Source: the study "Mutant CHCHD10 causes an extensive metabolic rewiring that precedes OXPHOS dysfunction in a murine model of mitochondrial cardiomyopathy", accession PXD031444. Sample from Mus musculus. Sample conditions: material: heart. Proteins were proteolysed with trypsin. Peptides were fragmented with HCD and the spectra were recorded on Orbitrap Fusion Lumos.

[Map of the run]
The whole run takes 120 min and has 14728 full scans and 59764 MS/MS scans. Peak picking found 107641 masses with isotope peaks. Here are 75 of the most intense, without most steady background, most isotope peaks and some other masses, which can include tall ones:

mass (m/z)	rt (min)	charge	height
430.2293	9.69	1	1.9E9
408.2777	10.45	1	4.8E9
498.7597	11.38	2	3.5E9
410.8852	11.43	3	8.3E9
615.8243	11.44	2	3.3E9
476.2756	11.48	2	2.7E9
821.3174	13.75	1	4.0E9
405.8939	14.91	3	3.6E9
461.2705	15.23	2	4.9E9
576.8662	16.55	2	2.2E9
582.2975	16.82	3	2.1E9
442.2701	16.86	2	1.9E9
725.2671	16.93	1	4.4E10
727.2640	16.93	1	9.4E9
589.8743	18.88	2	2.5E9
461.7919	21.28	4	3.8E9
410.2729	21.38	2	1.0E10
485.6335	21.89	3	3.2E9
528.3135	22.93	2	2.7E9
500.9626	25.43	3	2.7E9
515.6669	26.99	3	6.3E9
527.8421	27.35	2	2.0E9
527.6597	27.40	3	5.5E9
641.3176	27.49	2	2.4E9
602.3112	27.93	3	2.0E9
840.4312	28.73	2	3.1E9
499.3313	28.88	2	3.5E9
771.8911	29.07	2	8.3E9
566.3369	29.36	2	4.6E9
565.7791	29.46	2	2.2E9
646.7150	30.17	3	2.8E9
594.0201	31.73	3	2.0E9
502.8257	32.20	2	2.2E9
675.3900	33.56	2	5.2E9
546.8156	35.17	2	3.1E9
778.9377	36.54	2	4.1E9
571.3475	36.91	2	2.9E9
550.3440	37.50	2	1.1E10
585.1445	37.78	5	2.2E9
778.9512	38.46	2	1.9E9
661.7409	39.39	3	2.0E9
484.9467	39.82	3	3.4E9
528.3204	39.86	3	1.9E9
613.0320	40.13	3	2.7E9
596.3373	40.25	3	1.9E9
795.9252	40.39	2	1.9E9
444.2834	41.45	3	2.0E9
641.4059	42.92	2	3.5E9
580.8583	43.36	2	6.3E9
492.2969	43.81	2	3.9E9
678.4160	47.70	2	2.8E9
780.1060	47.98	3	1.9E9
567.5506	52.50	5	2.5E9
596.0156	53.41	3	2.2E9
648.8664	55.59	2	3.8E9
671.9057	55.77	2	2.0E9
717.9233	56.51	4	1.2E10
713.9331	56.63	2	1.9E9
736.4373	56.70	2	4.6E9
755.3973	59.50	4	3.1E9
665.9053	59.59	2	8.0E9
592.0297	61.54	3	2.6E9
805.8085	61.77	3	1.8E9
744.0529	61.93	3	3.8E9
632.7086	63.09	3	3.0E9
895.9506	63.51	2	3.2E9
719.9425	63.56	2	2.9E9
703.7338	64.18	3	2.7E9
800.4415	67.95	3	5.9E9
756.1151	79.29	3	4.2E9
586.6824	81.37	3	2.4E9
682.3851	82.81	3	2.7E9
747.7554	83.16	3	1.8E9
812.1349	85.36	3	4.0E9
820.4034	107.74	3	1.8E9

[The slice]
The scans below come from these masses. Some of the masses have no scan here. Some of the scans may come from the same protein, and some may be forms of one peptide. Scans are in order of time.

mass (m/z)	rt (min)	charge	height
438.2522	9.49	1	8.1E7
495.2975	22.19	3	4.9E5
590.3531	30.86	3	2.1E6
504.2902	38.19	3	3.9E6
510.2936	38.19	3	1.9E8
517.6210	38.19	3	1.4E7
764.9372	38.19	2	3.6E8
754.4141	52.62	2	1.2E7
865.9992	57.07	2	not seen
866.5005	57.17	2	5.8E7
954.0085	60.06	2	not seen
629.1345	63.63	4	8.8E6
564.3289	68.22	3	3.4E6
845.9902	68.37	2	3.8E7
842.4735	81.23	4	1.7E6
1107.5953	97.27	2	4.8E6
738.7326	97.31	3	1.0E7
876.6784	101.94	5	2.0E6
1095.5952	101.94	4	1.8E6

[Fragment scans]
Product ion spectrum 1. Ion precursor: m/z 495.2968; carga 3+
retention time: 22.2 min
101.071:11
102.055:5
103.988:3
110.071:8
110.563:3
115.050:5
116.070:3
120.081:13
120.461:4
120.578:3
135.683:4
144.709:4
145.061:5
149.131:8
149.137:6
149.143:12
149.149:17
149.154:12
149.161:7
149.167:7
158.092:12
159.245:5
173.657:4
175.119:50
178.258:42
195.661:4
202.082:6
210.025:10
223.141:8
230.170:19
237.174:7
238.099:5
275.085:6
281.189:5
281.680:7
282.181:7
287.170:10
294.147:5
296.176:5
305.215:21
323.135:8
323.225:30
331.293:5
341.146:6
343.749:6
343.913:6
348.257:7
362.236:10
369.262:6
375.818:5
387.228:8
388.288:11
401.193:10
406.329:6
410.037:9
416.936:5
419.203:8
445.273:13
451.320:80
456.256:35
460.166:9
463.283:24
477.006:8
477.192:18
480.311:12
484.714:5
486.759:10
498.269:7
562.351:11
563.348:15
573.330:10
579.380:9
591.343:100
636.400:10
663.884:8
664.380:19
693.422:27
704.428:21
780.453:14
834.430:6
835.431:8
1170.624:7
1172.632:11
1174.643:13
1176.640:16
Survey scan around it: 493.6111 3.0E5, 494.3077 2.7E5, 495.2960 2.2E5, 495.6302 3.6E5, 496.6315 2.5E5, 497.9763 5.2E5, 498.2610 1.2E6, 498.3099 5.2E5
Fragment ions: imm. Q = 101.071; internal SGG = 202.082; y2-NH3++ = 281.680; whole tag = 305.215; b1 = 362.236; b2-H2O = 445.273; y1 = 451.320; b2 = 463.283; y2-NH3 = 562.351; a3 = 563.348; b3-H2O = 573.330; y2 = 579.380; b3 = 591.343; y3 = 636.400; y4 = 693.422; b4 = 704.428; y5 = 780.453
Proposed sequence: (tmtpro)-GTQLSGGQK(tmtpro)
Match probability: 99%

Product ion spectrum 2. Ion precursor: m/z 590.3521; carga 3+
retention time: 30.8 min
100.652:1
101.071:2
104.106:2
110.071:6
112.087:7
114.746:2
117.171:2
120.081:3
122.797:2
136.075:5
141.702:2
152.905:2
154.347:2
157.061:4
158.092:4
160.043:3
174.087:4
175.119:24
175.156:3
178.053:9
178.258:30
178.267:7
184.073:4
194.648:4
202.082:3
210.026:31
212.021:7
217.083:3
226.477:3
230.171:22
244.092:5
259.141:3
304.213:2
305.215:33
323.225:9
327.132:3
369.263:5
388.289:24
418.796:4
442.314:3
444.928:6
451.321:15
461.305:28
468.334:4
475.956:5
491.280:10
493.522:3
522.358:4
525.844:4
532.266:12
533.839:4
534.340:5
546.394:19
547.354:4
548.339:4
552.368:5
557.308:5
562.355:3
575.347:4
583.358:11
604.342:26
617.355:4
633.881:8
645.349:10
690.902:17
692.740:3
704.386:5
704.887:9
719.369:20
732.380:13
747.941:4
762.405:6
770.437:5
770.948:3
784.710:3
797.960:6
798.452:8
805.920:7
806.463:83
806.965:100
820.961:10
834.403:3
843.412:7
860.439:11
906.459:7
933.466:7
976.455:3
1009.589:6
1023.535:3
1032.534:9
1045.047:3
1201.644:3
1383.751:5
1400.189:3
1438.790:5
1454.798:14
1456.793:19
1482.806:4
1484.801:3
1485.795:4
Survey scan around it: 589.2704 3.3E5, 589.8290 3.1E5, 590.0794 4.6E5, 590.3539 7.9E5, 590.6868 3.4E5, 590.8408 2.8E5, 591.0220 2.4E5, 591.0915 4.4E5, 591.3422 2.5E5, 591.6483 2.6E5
Fragment ions: imm. R-NH3 = 112.087; y1-NH3 = 158.092; y1 = 175.119; y2-NH3 = 259.141; whole tag = 305.215; b1++ = 369.263; b2++ = 418.796; b3++ = 468.334; b4++ = 525.844; b5++ = 583.358; y5 = 604.342; b6++ = 633.881; b7++ = 690.902; y6 = 719.369; y7 = 834.403; y8 = 933.466; y9 = 1032.534
Proposed sequence: (tmtpro)-K(tmtpro)VVDDTNITR
Match probability: 99%

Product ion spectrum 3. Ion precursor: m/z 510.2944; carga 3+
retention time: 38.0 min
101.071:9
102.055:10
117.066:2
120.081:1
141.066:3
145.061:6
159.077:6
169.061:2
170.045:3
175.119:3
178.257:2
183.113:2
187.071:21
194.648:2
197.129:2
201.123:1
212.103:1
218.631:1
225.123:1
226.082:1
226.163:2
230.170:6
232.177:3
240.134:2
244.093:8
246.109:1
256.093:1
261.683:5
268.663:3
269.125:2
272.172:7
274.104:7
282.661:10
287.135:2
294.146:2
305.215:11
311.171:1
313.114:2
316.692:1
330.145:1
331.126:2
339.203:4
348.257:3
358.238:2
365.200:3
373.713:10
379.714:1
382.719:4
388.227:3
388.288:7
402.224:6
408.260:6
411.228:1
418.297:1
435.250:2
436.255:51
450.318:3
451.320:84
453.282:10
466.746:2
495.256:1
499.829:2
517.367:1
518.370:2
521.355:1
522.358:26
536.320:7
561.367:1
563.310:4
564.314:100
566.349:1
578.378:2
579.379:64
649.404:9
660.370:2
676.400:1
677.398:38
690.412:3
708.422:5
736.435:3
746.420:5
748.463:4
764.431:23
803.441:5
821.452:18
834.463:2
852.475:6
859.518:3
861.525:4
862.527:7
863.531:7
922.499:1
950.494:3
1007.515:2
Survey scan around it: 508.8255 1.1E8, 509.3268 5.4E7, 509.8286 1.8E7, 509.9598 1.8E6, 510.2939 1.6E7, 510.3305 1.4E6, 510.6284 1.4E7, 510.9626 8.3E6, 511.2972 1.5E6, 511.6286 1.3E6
Fragment ions: imm. Q = 101.071; imm. E = 102.055; internal SG-CO = 117.066; internal SG = 145.061; internal GE-CO = 159.077; internal GE-H2O = 169.061; internal LS-H2O = 183.113; internal GE = 187.071; internal LS = 201.123; internal GEG-H2O = 226.082; y1++ = 226.163; internal GEG = 244.093; internal SGE-H2O = 256.093; y2++ = 261.683; internal SGE = 274.104; whole tag = 305.215; internal SGEG = 331.126; a1 = 408.260; b1 = 436.255; y1 = 451.320; y2 = 522.358; a2 = 536.320; y3-H2O = 561.367; b2 = 564.314; y3 = 579.379; a3 = 649.404; b3-NH3 = 660.370; b3 = 677.398; y4-H2O = 690.412; y4 = 708.422; a4 = 736.435; b4-H2O = 746.420; b4 = 764.431; b5-H2O = 803.441; b5 = 821.452; y6-H2O = 834.463; y6 = 852.475; a6 = 922.499; b6 = 950.494; b7 = 1007.515
Proposed sequence: (tmtpro)-MQLSGEGAK(tmtpro)
Match probability: 99%

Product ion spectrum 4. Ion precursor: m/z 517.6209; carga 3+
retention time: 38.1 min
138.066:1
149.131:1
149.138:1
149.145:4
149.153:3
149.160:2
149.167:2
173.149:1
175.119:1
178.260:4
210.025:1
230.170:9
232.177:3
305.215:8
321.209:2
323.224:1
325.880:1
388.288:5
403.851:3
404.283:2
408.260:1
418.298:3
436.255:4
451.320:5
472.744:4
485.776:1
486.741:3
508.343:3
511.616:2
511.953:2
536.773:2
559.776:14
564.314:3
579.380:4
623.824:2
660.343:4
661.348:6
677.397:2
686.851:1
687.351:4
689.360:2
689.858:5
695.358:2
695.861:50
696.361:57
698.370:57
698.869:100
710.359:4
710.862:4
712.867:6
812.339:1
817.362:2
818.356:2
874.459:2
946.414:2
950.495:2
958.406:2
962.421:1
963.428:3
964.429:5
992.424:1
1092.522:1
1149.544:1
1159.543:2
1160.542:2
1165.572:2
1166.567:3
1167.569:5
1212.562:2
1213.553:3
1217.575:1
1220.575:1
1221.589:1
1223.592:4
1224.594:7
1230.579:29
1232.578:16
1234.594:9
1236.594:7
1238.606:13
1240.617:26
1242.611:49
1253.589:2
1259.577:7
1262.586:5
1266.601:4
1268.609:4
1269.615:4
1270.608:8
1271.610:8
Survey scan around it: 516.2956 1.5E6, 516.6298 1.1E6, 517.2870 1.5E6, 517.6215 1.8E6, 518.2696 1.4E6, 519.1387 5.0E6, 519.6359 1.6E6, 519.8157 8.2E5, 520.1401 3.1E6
Fragment ions: no assignments
Proposed sequence: no reliable match

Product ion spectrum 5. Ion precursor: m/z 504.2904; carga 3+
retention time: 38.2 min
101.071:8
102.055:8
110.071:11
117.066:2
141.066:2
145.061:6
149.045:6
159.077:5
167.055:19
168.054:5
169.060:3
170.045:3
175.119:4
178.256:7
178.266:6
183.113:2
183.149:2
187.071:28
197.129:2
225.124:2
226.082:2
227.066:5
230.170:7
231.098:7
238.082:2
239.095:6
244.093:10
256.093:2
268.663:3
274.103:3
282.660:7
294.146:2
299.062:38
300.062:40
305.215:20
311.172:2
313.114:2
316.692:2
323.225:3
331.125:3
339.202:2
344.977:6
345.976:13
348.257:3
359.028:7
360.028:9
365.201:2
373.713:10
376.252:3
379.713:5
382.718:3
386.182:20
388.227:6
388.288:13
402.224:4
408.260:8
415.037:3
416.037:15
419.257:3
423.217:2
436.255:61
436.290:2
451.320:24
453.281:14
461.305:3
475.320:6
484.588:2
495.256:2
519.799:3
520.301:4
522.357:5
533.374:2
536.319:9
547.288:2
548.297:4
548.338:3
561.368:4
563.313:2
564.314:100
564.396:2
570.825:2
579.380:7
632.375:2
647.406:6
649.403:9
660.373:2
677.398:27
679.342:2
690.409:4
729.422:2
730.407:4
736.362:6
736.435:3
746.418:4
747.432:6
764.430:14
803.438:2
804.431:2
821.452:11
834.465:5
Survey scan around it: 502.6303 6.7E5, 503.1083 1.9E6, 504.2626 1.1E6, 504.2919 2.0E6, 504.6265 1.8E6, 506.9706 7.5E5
Relative to scan 3, this peptide measures about 18.01 Da lighter. The peaks in common include scan 3's b1, b2, b3, b4, b5, y1, y2 and y3. Moved by the same mass: that scan's y4 to 690.409, y6 to 834.465.
Fragment ions: imm. Q = 101.071; internal GE(-h2o)G = 226.082; internal SGE(-h2o)-H2O = 238.082; internal SGE(-h2o) = 256.093; whole tag = 305.215; internal SGE(-h2o)G = 313.114; a1 = 408.260; b1 = 436.255; y1 = 451.320; y2 = 522.357; a2 = 536.319; b2-NH3 = 547.288; y3-H2O = 561.368; b2 = 564.314; y3 = 579.380; a3 = 649.403; b3-NH3 = 660.373; b3 = 677.398; y4 = 690.409; y5-H2O = 729.422; y5-NH3 = 730.407; a4 = 736.435; b4-H2O = 746.418; y5 = 747.432; b4 = 764.430; b5-H2O = 803.438; b5-NH3 = 804.431; b5 = 821.452; y6 = 834.465
Proposed sequence: (tmtpro)-MQLSGE(-h2o)GAK(tmtpro)
Match probability: 90%

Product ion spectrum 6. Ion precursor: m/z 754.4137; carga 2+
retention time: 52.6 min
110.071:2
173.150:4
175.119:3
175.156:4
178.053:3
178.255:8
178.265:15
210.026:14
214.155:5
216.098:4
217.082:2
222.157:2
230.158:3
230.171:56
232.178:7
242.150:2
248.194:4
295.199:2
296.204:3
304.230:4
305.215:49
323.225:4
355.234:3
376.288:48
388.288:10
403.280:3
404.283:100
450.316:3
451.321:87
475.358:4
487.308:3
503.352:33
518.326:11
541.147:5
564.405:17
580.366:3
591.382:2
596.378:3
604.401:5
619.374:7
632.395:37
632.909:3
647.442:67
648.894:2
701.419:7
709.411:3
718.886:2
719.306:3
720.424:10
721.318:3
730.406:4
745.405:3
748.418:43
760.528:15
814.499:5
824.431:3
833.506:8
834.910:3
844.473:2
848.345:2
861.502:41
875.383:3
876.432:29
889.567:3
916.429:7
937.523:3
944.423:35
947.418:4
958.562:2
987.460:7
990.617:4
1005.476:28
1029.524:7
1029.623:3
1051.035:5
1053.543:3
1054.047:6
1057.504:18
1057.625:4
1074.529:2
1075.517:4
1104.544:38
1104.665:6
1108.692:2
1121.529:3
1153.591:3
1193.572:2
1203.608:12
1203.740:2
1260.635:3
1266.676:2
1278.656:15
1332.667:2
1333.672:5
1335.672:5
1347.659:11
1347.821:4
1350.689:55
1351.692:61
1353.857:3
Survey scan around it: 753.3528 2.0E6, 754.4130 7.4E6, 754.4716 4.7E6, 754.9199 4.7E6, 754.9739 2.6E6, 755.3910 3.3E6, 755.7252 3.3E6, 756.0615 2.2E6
Fragment ions: a2 = 214.155; b2 = 242.150; whole tag = 305.215; b3 = 355.234; y1 = 451.321; y2 = 580.366; y3 = 709.411; precursor-H2O++ = 745.405; y4 = 824.431; y5 = 937.523; b9 = 1057.504; y7 = 1153.591; y8 = 1266.676
Proposed sequence: QLLSELDEEK(tmtpro)
Match probability: 50%

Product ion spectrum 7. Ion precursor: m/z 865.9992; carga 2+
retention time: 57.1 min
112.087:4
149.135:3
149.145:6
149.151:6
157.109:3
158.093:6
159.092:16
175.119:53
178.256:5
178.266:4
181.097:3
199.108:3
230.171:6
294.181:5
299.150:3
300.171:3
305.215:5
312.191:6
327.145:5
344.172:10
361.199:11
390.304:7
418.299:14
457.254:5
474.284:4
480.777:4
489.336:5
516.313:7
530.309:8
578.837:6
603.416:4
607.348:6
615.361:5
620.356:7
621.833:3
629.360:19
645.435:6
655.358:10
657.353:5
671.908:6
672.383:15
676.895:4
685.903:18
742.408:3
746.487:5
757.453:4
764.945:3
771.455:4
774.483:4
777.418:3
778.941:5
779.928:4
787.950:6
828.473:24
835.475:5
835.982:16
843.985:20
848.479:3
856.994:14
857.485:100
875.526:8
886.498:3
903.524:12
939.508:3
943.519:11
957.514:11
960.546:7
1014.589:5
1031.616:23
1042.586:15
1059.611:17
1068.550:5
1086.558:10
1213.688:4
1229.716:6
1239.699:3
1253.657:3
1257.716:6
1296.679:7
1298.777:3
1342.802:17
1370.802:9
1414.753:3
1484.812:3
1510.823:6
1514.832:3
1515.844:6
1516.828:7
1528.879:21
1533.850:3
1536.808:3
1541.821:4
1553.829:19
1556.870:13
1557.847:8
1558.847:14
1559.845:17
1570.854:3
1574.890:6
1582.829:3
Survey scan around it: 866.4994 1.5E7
Fragment ions: imm. R-NH3 = 112.087; y1-H2O = 157.109; y1-NH3 = 158.093; imm. W = 159.092; y1 = 175.119; internal PT-H2O = 181.097; internal PT = 199.108; internal PTL-H2O = 294.181; internal LW = 300.171; whole tag = 305.215; internal PTL = 312.191; y2-NH3 = 344.172; y2 = 361.199; a1 = 390.304; b1 = 418.299; y3-NH3 = 457.254; y3 = 474.284; b6++ = 480.777; b2 = 489.336; b7++ = 530.309; b8++ = 578.837; b9-H2O++ = 620.356; y10++ = 621.833; b9++ = 629.360; b3 = 645.435; y5-NH3 = 655.358; y11++ = 657.353; y5 = 672.383; b10-H2O++ = 676.895; b10++ = 685.903; a4 = 746.487; b4-NH3 = 757.453; y6 = 771.455; b4 = 774.483; b11++ = 778.941; y7 = 828.473; precursor-H2O++ = 856.994; precursor-NH3++ = 857.485; a5 = 875.526; b5-NH3 = 886.498; b5 = 903.524; y8-H2O = 939.508; b6-NH3 = 943.519; y8 = 957.514; b6 = 960.546; a7 = 1031.616; b7-NH3 = 1042.586; b7 = 1059.611; y9-H2O = 1068.550; y9 = 1086.558; a9 = 1229.716; b9-H2O = 1239.699; b9 = 1257.716; y11-NH3 = 1296.679; a10 = 1342.802; b10 = 1370.802; a11 = 1528.879; b11 = 1556.870
Proposed sequence: (tmtpro)-IAREEGVPTLWR
Match probability: 99%

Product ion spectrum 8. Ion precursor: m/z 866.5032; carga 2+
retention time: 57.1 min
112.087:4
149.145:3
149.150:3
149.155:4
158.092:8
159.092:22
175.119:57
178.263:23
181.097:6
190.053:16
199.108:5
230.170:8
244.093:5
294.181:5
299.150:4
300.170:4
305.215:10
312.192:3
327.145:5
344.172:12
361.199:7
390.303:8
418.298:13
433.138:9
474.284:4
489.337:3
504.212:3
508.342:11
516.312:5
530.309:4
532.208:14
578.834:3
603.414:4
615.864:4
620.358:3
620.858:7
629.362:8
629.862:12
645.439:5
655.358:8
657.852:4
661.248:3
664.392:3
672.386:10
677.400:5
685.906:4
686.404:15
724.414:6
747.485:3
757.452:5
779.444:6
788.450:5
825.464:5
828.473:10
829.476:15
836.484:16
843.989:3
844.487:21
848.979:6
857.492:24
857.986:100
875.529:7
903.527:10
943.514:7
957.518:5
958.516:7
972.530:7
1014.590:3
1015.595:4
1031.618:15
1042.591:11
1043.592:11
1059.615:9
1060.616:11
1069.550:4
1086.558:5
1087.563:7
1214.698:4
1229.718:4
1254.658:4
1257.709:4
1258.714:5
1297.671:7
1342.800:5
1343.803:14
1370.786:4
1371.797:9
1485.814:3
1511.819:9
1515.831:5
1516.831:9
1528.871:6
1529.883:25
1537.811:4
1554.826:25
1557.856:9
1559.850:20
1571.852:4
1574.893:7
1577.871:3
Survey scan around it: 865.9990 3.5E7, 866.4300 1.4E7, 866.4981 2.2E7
Fragment ions: imm. R-NH3 = 112.087; y1-NH3 = 158.092; imm. W = 159.092; y1 = 175.119; internal PTL-H2O = 294.181; whole tag = 305.215; internal PTL = 312.192; y2-NH3 = 344.172; y2 = 361.199; a1 = 390.303; b1 = 418.298; y3 = 474.284; b2 = 489.337; b7++ = 530.309; b8++ = 578.834; b9-H2O++ = 620.358; b9-H2O++ isotope = 620.858; b9++ = 629.362; b9++ isotope = 629.862; b3 = 645.439; y5-NH3 = 655.358; y5 = 672.386; b10-NH3++ = 677.400; b10++ = 685.906; b10++ isotope = 686.404; b4-NH3 = 757.452; y7 = 828.473; y7 isotope = 829.476; precursor-NH3++ = 857.492; precursor-NH3++ isotope = 857.986; a5 = 875.529; b5 = 903.527; b6-NH3 = 943.514; y8 = 957.518; y8 isotope = 958.516; a7 = 1031.618; b7-NH3 = 1042.591; b7-NH3 isotope = 1043.592; b7 = 1059.615; b7 isotope = 1060.616; y9 = 1086.558; y9 isotope = 1087.563; a9 = 1229.718; b9 = 1257.709; b9 isotope = 1258.714; a10 = 1342.800; a10 isotope = 1343.803; b10 = 1370.786; b10 isotope = 1371.797
Proposed sequence: (tmtpro)-IAREEGVPTLWR as its M+1 isotope
Match probability: 99%

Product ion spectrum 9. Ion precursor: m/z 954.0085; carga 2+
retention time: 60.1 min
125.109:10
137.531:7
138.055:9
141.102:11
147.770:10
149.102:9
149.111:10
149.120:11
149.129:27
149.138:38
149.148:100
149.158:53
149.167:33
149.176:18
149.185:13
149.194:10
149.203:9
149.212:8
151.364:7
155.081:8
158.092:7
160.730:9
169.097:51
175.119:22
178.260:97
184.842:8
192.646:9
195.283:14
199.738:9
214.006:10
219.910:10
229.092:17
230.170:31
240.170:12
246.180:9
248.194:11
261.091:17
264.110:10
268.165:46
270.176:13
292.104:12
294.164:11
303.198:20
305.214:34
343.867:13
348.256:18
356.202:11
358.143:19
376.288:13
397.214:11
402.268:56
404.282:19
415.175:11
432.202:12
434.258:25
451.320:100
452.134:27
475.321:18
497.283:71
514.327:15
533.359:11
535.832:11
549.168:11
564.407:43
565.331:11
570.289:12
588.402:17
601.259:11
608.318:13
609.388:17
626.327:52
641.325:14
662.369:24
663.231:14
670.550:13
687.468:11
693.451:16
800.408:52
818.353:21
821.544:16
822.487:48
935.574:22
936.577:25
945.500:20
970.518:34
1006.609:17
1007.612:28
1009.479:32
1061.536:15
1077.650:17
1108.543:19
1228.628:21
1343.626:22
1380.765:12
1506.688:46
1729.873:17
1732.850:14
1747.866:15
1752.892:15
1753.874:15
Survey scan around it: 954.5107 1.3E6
Fragment ions: b2 = 261.091; whole tag = 305.214; b3 = 358.143; y1 = 451.320; y2 = 564.407; y3 = 693.451; y4 = 822.487; y5 = 935.574; y5 isotope = 936.577; precursor-NH3++ = 945.500; y6 = 1006.609; y7 = 1077.650; b13 = 1343.626
Proposed sequence: MEPAVSSQAAIEELK(tmtpro)
Match probability: 99%

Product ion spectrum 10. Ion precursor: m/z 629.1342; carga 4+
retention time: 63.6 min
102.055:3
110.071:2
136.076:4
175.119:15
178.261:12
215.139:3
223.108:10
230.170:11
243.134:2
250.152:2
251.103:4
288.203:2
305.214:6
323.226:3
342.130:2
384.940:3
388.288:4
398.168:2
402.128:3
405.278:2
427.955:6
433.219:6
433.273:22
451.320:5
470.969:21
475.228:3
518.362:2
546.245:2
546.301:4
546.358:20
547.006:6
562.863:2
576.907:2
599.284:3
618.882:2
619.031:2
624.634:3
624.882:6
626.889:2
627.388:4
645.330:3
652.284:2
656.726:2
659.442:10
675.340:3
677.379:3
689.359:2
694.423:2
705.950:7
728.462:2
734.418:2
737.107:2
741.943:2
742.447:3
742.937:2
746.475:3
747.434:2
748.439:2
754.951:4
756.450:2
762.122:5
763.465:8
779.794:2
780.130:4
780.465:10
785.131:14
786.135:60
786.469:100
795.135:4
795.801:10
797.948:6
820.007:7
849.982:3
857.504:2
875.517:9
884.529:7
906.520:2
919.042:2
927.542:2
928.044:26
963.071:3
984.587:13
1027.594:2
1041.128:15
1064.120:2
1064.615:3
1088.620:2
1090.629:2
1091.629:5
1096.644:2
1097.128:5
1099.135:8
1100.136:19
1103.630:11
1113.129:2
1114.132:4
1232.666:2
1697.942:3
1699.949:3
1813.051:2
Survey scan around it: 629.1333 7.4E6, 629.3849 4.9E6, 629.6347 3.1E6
Fragment ions: imm. E = 102.055; y1 = 175.119; y2 = 288.203; whole tag = 305.214; y4+++ = 384.940; a1 = 405.278; y5+++ = 427.955; b1 = 433.273; y6+++ = 470.969; a2 = 518.362; b2 = 546.358; y8+++ = 547.006; y4++ = 576.907; y10+++ = 619.031; precursor-H2O++++ = 624.634; precursor-NH3++++ = 624.882; y11+++ = 656.726; b3 = 659.442; y12+++ = 694.423; y6++ = 705.950; b4-H2O = 728.462; b4 = 746.475; y7-NH3++ = 754.951; y7++ = 763.465; b12+++ = 780.465; y8++ = 820.007; b5-H2O = 857.504; b5 = 875.517; y9++ = 884.529; y10-H2O++ = 919.042; y10++ = 928.044; y11++ = 984.587; y12++ = 1041.128; b7 = 1103.630; b8 = 1232.666
Proposed sequence: (tmtpro)-QLLSELDEEK(tmtpro)K(tmtpro)IR
Match probability: 99%

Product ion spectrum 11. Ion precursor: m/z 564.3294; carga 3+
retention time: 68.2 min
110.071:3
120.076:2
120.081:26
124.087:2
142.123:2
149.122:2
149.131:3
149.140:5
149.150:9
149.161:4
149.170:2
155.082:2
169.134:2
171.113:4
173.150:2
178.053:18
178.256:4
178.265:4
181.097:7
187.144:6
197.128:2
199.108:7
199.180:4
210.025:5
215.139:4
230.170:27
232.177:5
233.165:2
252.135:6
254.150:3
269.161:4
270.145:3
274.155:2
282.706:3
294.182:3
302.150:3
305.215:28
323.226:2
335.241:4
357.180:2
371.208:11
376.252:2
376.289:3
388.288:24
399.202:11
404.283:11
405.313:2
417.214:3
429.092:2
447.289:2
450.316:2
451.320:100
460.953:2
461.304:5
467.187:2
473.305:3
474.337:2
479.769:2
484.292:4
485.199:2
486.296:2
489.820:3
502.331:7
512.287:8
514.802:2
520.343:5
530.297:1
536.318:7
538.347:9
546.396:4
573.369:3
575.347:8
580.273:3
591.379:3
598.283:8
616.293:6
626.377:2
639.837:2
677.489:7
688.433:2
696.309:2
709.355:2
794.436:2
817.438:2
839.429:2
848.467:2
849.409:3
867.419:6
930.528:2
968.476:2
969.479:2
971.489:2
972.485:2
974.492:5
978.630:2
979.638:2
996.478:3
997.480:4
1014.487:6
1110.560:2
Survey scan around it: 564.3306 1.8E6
Fragment ions: imm. F = 120.081; a2 = 187.144; b2-H2O = 197.128; b2 = 215.139; internal PPG = 252.135; b3-H2O = 254.150; y2++ = 282.706; internal PGF = 302.150; whole tag = 305.215; internal PPGF = 399.202; y1 = 451.320; y6++ = 489.820; internal PPGFL = 512.287; y7++ = 538.347; y2-H2O = 546.396; b7-H2O = 598.283; b7 = 616.293; y3 = 677.489; a10 = 839.429; b10-H2O = 849.409; b10 = 867.419; y6 = 978.630; y6 isotope = 979.638; b11-H2O = 996.478; b11-H2O isotope = 997.480; b11 = 1014.487
Proposed sequence: LTGADGTPPGFLLK(tmtpro)
Match probability: 99%

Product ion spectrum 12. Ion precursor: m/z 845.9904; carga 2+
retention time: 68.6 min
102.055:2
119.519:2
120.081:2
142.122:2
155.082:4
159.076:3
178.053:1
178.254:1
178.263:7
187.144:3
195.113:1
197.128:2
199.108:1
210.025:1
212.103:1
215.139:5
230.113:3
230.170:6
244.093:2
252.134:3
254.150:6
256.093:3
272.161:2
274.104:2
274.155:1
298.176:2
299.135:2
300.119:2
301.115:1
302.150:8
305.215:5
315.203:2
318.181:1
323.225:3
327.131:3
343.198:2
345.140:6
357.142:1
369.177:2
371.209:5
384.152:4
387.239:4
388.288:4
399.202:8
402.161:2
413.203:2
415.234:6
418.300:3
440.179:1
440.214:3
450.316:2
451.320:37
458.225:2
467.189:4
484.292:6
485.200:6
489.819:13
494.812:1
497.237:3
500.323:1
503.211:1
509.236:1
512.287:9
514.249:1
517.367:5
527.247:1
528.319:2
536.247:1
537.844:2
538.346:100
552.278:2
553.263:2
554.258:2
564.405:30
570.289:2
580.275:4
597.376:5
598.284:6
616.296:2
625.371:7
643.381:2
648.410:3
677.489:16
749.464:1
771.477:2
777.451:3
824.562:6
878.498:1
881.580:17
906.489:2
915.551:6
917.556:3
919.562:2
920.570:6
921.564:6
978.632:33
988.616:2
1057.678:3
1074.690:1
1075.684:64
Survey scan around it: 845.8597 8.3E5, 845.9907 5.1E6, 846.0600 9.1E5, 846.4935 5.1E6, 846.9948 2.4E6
Same neutral mass as scan 11, at another charge and at about the same time. Recurring here: that scan's b2, b7, y1, y3, y6 and y7++.
Fragment ions: imm. F = 120.081; internal PG = 155.082; internal TG = 159.076; a2 = 187.144; internal PP = 195.113; b2-H2O = 197.128; internal TP = 199.108; internal TGA-H2O = 212.103; b2 = 215.139; internal TGA = 230.113; internal GAD = 244.093; internal PPG = 252.134; b3-H2O = 254.150; internal DGT-H2O = 256.093; b3 = 272.161; internal DGT = 274.104; internal GADG = 301.115; internal PGF = 302.150; whole tag = 305.215; a4 = 315.203; internal GFL = 318.181; b4 = 343.198; internal TGAD = 345.140; internal PPGF = 399.202; internal PGFL = 415.234; b5-H2O = 440.214; y1 = 451.320; b5 = 458.225; b6-H2O = 497.237; internal PPGFL = 512.287; internal PGFLL = 528.319; y7++ = 538.346; y2 = 564.405; b7-H2O = 598.284; b7 = 616.296; internal PPGFLL = 625.371; y3 = 677.489; y4 = 824.562; y5 = 881.580; y6 = 978.632; y7 = 1075.684
Proposed sequence: LTGADGTPPGFLLK(tmtpro)
Match probability: 99%

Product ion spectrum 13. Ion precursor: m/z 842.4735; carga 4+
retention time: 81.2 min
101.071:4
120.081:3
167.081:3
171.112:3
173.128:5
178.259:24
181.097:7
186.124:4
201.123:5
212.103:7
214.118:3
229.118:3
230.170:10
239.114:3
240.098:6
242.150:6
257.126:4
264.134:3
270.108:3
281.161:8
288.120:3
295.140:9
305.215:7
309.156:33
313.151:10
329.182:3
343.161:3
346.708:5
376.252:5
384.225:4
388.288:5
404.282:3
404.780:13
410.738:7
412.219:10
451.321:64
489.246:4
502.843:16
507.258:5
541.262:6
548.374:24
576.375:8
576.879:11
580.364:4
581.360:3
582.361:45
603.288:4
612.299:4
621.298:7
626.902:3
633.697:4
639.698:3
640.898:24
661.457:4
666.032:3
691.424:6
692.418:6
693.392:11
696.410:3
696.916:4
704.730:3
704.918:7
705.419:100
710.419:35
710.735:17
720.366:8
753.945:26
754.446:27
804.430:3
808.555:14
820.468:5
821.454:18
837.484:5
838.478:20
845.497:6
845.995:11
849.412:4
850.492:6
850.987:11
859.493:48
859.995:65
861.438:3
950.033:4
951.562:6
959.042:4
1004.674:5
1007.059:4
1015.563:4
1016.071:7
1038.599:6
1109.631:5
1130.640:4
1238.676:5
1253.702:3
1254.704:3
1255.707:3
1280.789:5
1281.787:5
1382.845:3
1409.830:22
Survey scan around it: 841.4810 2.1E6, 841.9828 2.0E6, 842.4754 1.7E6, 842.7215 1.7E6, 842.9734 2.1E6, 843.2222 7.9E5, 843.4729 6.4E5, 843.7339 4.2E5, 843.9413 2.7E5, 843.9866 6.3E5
Fragment ions: imm. Q = 101.071; imm. F = 120.081; internal SL-CO = 173.128; internal NV-CO = 186.124; internal SL = 201.123; internal PN = 212.103; internal NV = 214.118; internal VE = 229.118; internal LQ = 242.150; internal QQ = 257.126; internal EAS-H2O = 270.108; internal EAS = 288.120; internal NPT-H2O = 295.140; whole tag = 305.215; internal PPN = 309.156; internal NPT = 313.151; internal SLQ = 329.182; internal NVE = 343.161; b1 = 376.252; b2++ = 404.780; internal PTNV = 412.219; y1 = 451.321; b4++ = 502.843; internal PPNPT = 507.258; internal PTNVE = 541.262; b5++ = 576.375; b5++ isotope = 576.879; y2 = 582.361; internal PTNVEA = 612.299; internal PPNPTN = 621.298; b6++ = 640.898; y3-NH3 = 693.392; b7-H2O++ = 696.410; b7-H2O++ isotope = 696.916; b7++ = 705.419; y3 = 710.419; b8++ = 753.945; b8++ isotope = 754.446; b2 = 808.555; y4-H2O = 820.468; y4-NH3 = 821.454; y4 = 838.478; b10-H2O++ = 850.492; b10-NH3++ = 850.987; b10++ = 859.493; b10++ isotope = 859.995; b12-NH3++ = 950.033; y5 = 951.562; b4 = 1004.674; b13-NH3++ = 1007.059; b13++ = 1015.563; b13++ isotope = 1016.071; y6 = 1038.599; y7 = 1109.631; y8 = 1238.676; b6 = 1280.789; b6 isotope = 1281.787; b7 = 1409.830
Proposed sequence: (tmtpro)-AK(tmtpro)PVFEEPPNPTNVEASLQQMK(tmtpro)
Match probability: 99%

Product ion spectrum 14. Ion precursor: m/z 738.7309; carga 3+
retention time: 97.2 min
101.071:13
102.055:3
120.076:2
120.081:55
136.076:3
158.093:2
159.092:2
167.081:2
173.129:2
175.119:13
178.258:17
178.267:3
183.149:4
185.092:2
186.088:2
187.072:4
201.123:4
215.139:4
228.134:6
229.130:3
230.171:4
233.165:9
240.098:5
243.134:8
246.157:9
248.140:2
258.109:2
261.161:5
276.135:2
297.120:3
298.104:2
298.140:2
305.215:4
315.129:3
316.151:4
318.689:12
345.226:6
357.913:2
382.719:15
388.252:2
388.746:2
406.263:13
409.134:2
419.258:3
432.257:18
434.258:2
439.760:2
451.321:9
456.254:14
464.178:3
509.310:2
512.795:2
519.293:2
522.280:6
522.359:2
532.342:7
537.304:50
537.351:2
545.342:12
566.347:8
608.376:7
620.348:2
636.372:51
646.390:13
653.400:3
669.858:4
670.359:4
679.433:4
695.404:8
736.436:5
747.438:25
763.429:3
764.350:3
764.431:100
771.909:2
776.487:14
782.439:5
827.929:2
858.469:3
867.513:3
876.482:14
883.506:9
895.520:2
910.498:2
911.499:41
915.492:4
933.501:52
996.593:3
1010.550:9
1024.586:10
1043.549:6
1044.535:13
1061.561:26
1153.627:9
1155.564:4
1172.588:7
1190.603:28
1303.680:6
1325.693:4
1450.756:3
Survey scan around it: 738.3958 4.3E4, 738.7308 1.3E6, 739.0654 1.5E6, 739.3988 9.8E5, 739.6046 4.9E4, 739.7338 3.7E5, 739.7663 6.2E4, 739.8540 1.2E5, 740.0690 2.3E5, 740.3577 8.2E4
Fragment ions: imm. Q = 101.071; imm. E = 102.055; imm. F = 120.081; y1-NH3 = 158.093; internal LS-CO = 173.129; y1 = 175.119; internal QG = 186.088; internal GE = 187.072; internal LS = 201.123; internal TL = 215.139; internal VQ = 228.134; y2-NH3 = 229.130; internal FL-CO = 233.165; internal EQ-H2O = 240.098; internal LE = 243.134; y2 = 246.157; internal QF-CO = 248.140; internal EQ = 258.109; internal FL = 261.161; internal QF = 276.135; internal EQG-H2O = 297.120; whole tag = 305.215; internal EQG = 315.129; y3 = 345.226; b1 = 406.263; y4 = 432.257; a2 = 509.310; b2-H2O = 519.293; y10-H2O++ = 522.280; b2 = 537.304; y5 = 545.342; a3 = 608.376; b3 = 636.372; y6 = 646.390; a4 = 736.436; y7 = 747.438; b4 = 764.431; y8-H2O = 858.469; y8 = 876.482; a5 = 883.506; b5 = 911.499; y9-H2O = 915.492; y9 = 933.501; a6 = 996.593; b6 = 1024.586; y10-H2O = 1043.549; y10-NH3 = 1044.535; y10 = 1061.561; b7 = 1153.627; y11-H2O = 1172.588; y11 = 1190.603; y12 = 1303.680; y13 = 1450.756
Proposed sequence: (tmtpro)-TMVQFLEQGETTLSVAR
Match probability: 99%

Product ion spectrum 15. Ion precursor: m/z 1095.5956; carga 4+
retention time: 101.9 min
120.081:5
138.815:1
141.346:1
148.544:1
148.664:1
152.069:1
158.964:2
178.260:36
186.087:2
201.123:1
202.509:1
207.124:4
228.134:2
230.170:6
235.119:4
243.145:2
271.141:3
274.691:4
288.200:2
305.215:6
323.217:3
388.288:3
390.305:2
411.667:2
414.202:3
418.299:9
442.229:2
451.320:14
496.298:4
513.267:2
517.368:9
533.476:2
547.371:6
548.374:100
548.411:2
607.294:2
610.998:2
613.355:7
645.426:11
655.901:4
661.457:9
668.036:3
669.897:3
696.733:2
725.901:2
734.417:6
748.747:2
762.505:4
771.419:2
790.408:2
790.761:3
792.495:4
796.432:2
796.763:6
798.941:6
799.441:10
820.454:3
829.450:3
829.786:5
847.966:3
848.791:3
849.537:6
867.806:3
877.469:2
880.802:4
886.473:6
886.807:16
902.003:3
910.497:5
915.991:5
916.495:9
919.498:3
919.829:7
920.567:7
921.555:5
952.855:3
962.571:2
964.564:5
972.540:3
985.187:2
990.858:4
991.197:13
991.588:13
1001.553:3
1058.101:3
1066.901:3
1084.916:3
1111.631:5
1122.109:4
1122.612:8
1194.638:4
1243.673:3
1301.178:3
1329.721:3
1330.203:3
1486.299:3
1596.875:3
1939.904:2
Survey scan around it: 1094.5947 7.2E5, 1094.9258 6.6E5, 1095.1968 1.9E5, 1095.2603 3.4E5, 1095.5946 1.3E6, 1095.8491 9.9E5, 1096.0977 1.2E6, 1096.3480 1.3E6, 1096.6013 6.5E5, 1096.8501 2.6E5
Fragment ions: imm. F = 120.081; internal NA = 186.087; internal PH-CO = 207.124; internal VQ = 228.134; internal PH = 235.119; internal GVGG = 271.141; y2++ = 274.691; whole tag = 305.215; a1 = 390.305; internal DLNA = 414.202; b1 = 418.299; internal VDLN = 442.229; y1 = 451.320; b2 = 517.368; y2 = 548.374; b13+++ = 610.998; b8++ = 613.355; b3 = 645.426; y3 = 661.457; b9++ = 669.897; b10-NH3++ = 725.901; b10++ = 734.417; y4 = 762.505; b4 = 792.495; b19+++ = 796.432; b19+++ isotope = 796.763; b11++ = 798.941; b11++ isotope = 799.441; b20+++ = 829.450; b20+++ isotope = 829.786; y5 = 849.537; b23+++ = 886.473; b23+++ isotope = 886.807; y15-NH3++ = 910.497; b13++ = 915.991; b13++ isotope = 916.495; b24+++ = 919.498; b24+++ isotope = 919.829; y6 = 964.564; b14++ = 972.540; b26+++ = 990.858; b26+++ isotope = 991.197; b6 = 991.588; y7 = 1111.631; b17++ = 1122.109; b17++ isotope = 1122.612; b20++ = 1243.673; b11 = 1596.875
Proposed sequence: (tmtpro)-LVQFQAPHLEEPHLGLESGVGGGVVDLNAFDSTLPK(tmtpro)
Match probability: 99%

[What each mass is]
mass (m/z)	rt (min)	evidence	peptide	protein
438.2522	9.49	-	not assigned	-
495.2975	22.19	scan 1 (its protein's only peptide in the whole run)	(tmtpro)-GTQLSGGQK(tmtpro)	Abcb4 (or a close relative) (rests on one peptide)
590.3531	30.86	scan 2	(tmtpro)-K(tmtpro)VVDDTNITR	Krt18 (or a close relative)
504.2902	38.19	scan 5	(tmtpro)-MQLSGE(-h2o)GAK(tmtpro)	Slc25a11
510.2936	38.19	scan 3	(tmtpro)-MQLSGEGAK(tmtpro)	Slc25a11
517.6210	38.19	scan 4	not assigned	-
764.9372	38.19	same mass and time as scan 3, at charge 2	(tmtpro)-MQLSGEGAK(tmtpro)	Slc25a11
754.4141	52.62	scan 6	QLLSELDEEK(tmtpro) (uncertain)	Sh3kbp1, if the peptide is right
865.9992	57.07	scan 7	(tmtpro)-IAREEGVPTLWR	Slc25a11
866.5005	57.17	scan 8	(tmtpro)-IAREEGVPTLWR as its M+1 isotope	Slc25a11
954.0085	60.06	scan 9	MEPAVSSQAAIEELK(tmtpro)	Sh3kbp1
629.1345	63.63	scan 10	(tmtpro)-QLLSELDEEK(tmtpro)K(tmtpro)IR	Sh3kbp1
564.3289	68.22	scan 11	LTGADGTPPGFLLK(tmtpro)	Slc25a11
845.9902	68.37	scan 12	LTGADGTPPGFLLK(tmtpro)	Slc25a11
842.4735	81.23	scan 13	(tmtpro)-AK(tmtpro)PVFEEPPNPTNVEASLQQMK(tmtpro)	Tmod2
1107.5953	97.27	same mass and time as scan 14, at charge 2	(tmtpro)-TMVQFLEQGETTLSVAR	Fahd2a
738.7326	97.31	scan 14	(tmtpro)-TMVQFLEQGETTLSVAR	Fahd2a
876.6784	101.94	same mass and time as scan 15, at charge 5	(tmtpro)-LVQFQAPHLEEPHLGLESGVGGGVVDLNAFDSTLPK(tmtpro)	Fahd2a
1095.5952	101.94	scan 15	(tmtpro)-LVQFQAPHLEEPHLGLESGVGGGVVDLNAFDSTLPK(tmtpro)	Fahd2a

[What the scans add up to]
- Scans 3, 5, 7, 8, 11 and 12: 3 peptides of Mitochondrial 2-oxoglutarate/malate carrier protein (Slc25a11, Q9CR62). These scans cover residues 49-57, 109-122 and 171-182 of its 314 residues.
- Scans 9 and 10: 2 peptides of SH3 domain-containing kinase-binding protein 1 (Sh3kbp1, Q8R550). These scans cover residues 643-657 and 680-692 of its 709 residues. Scan 6 may belong here too.
- Scans 14 and 15: 2 peptides of Oxaloacetate tautomerase Fahd2a, mitochondrial (Fahd2a, Q3TC72). These scans cover residues 29-81 of its 313 residues.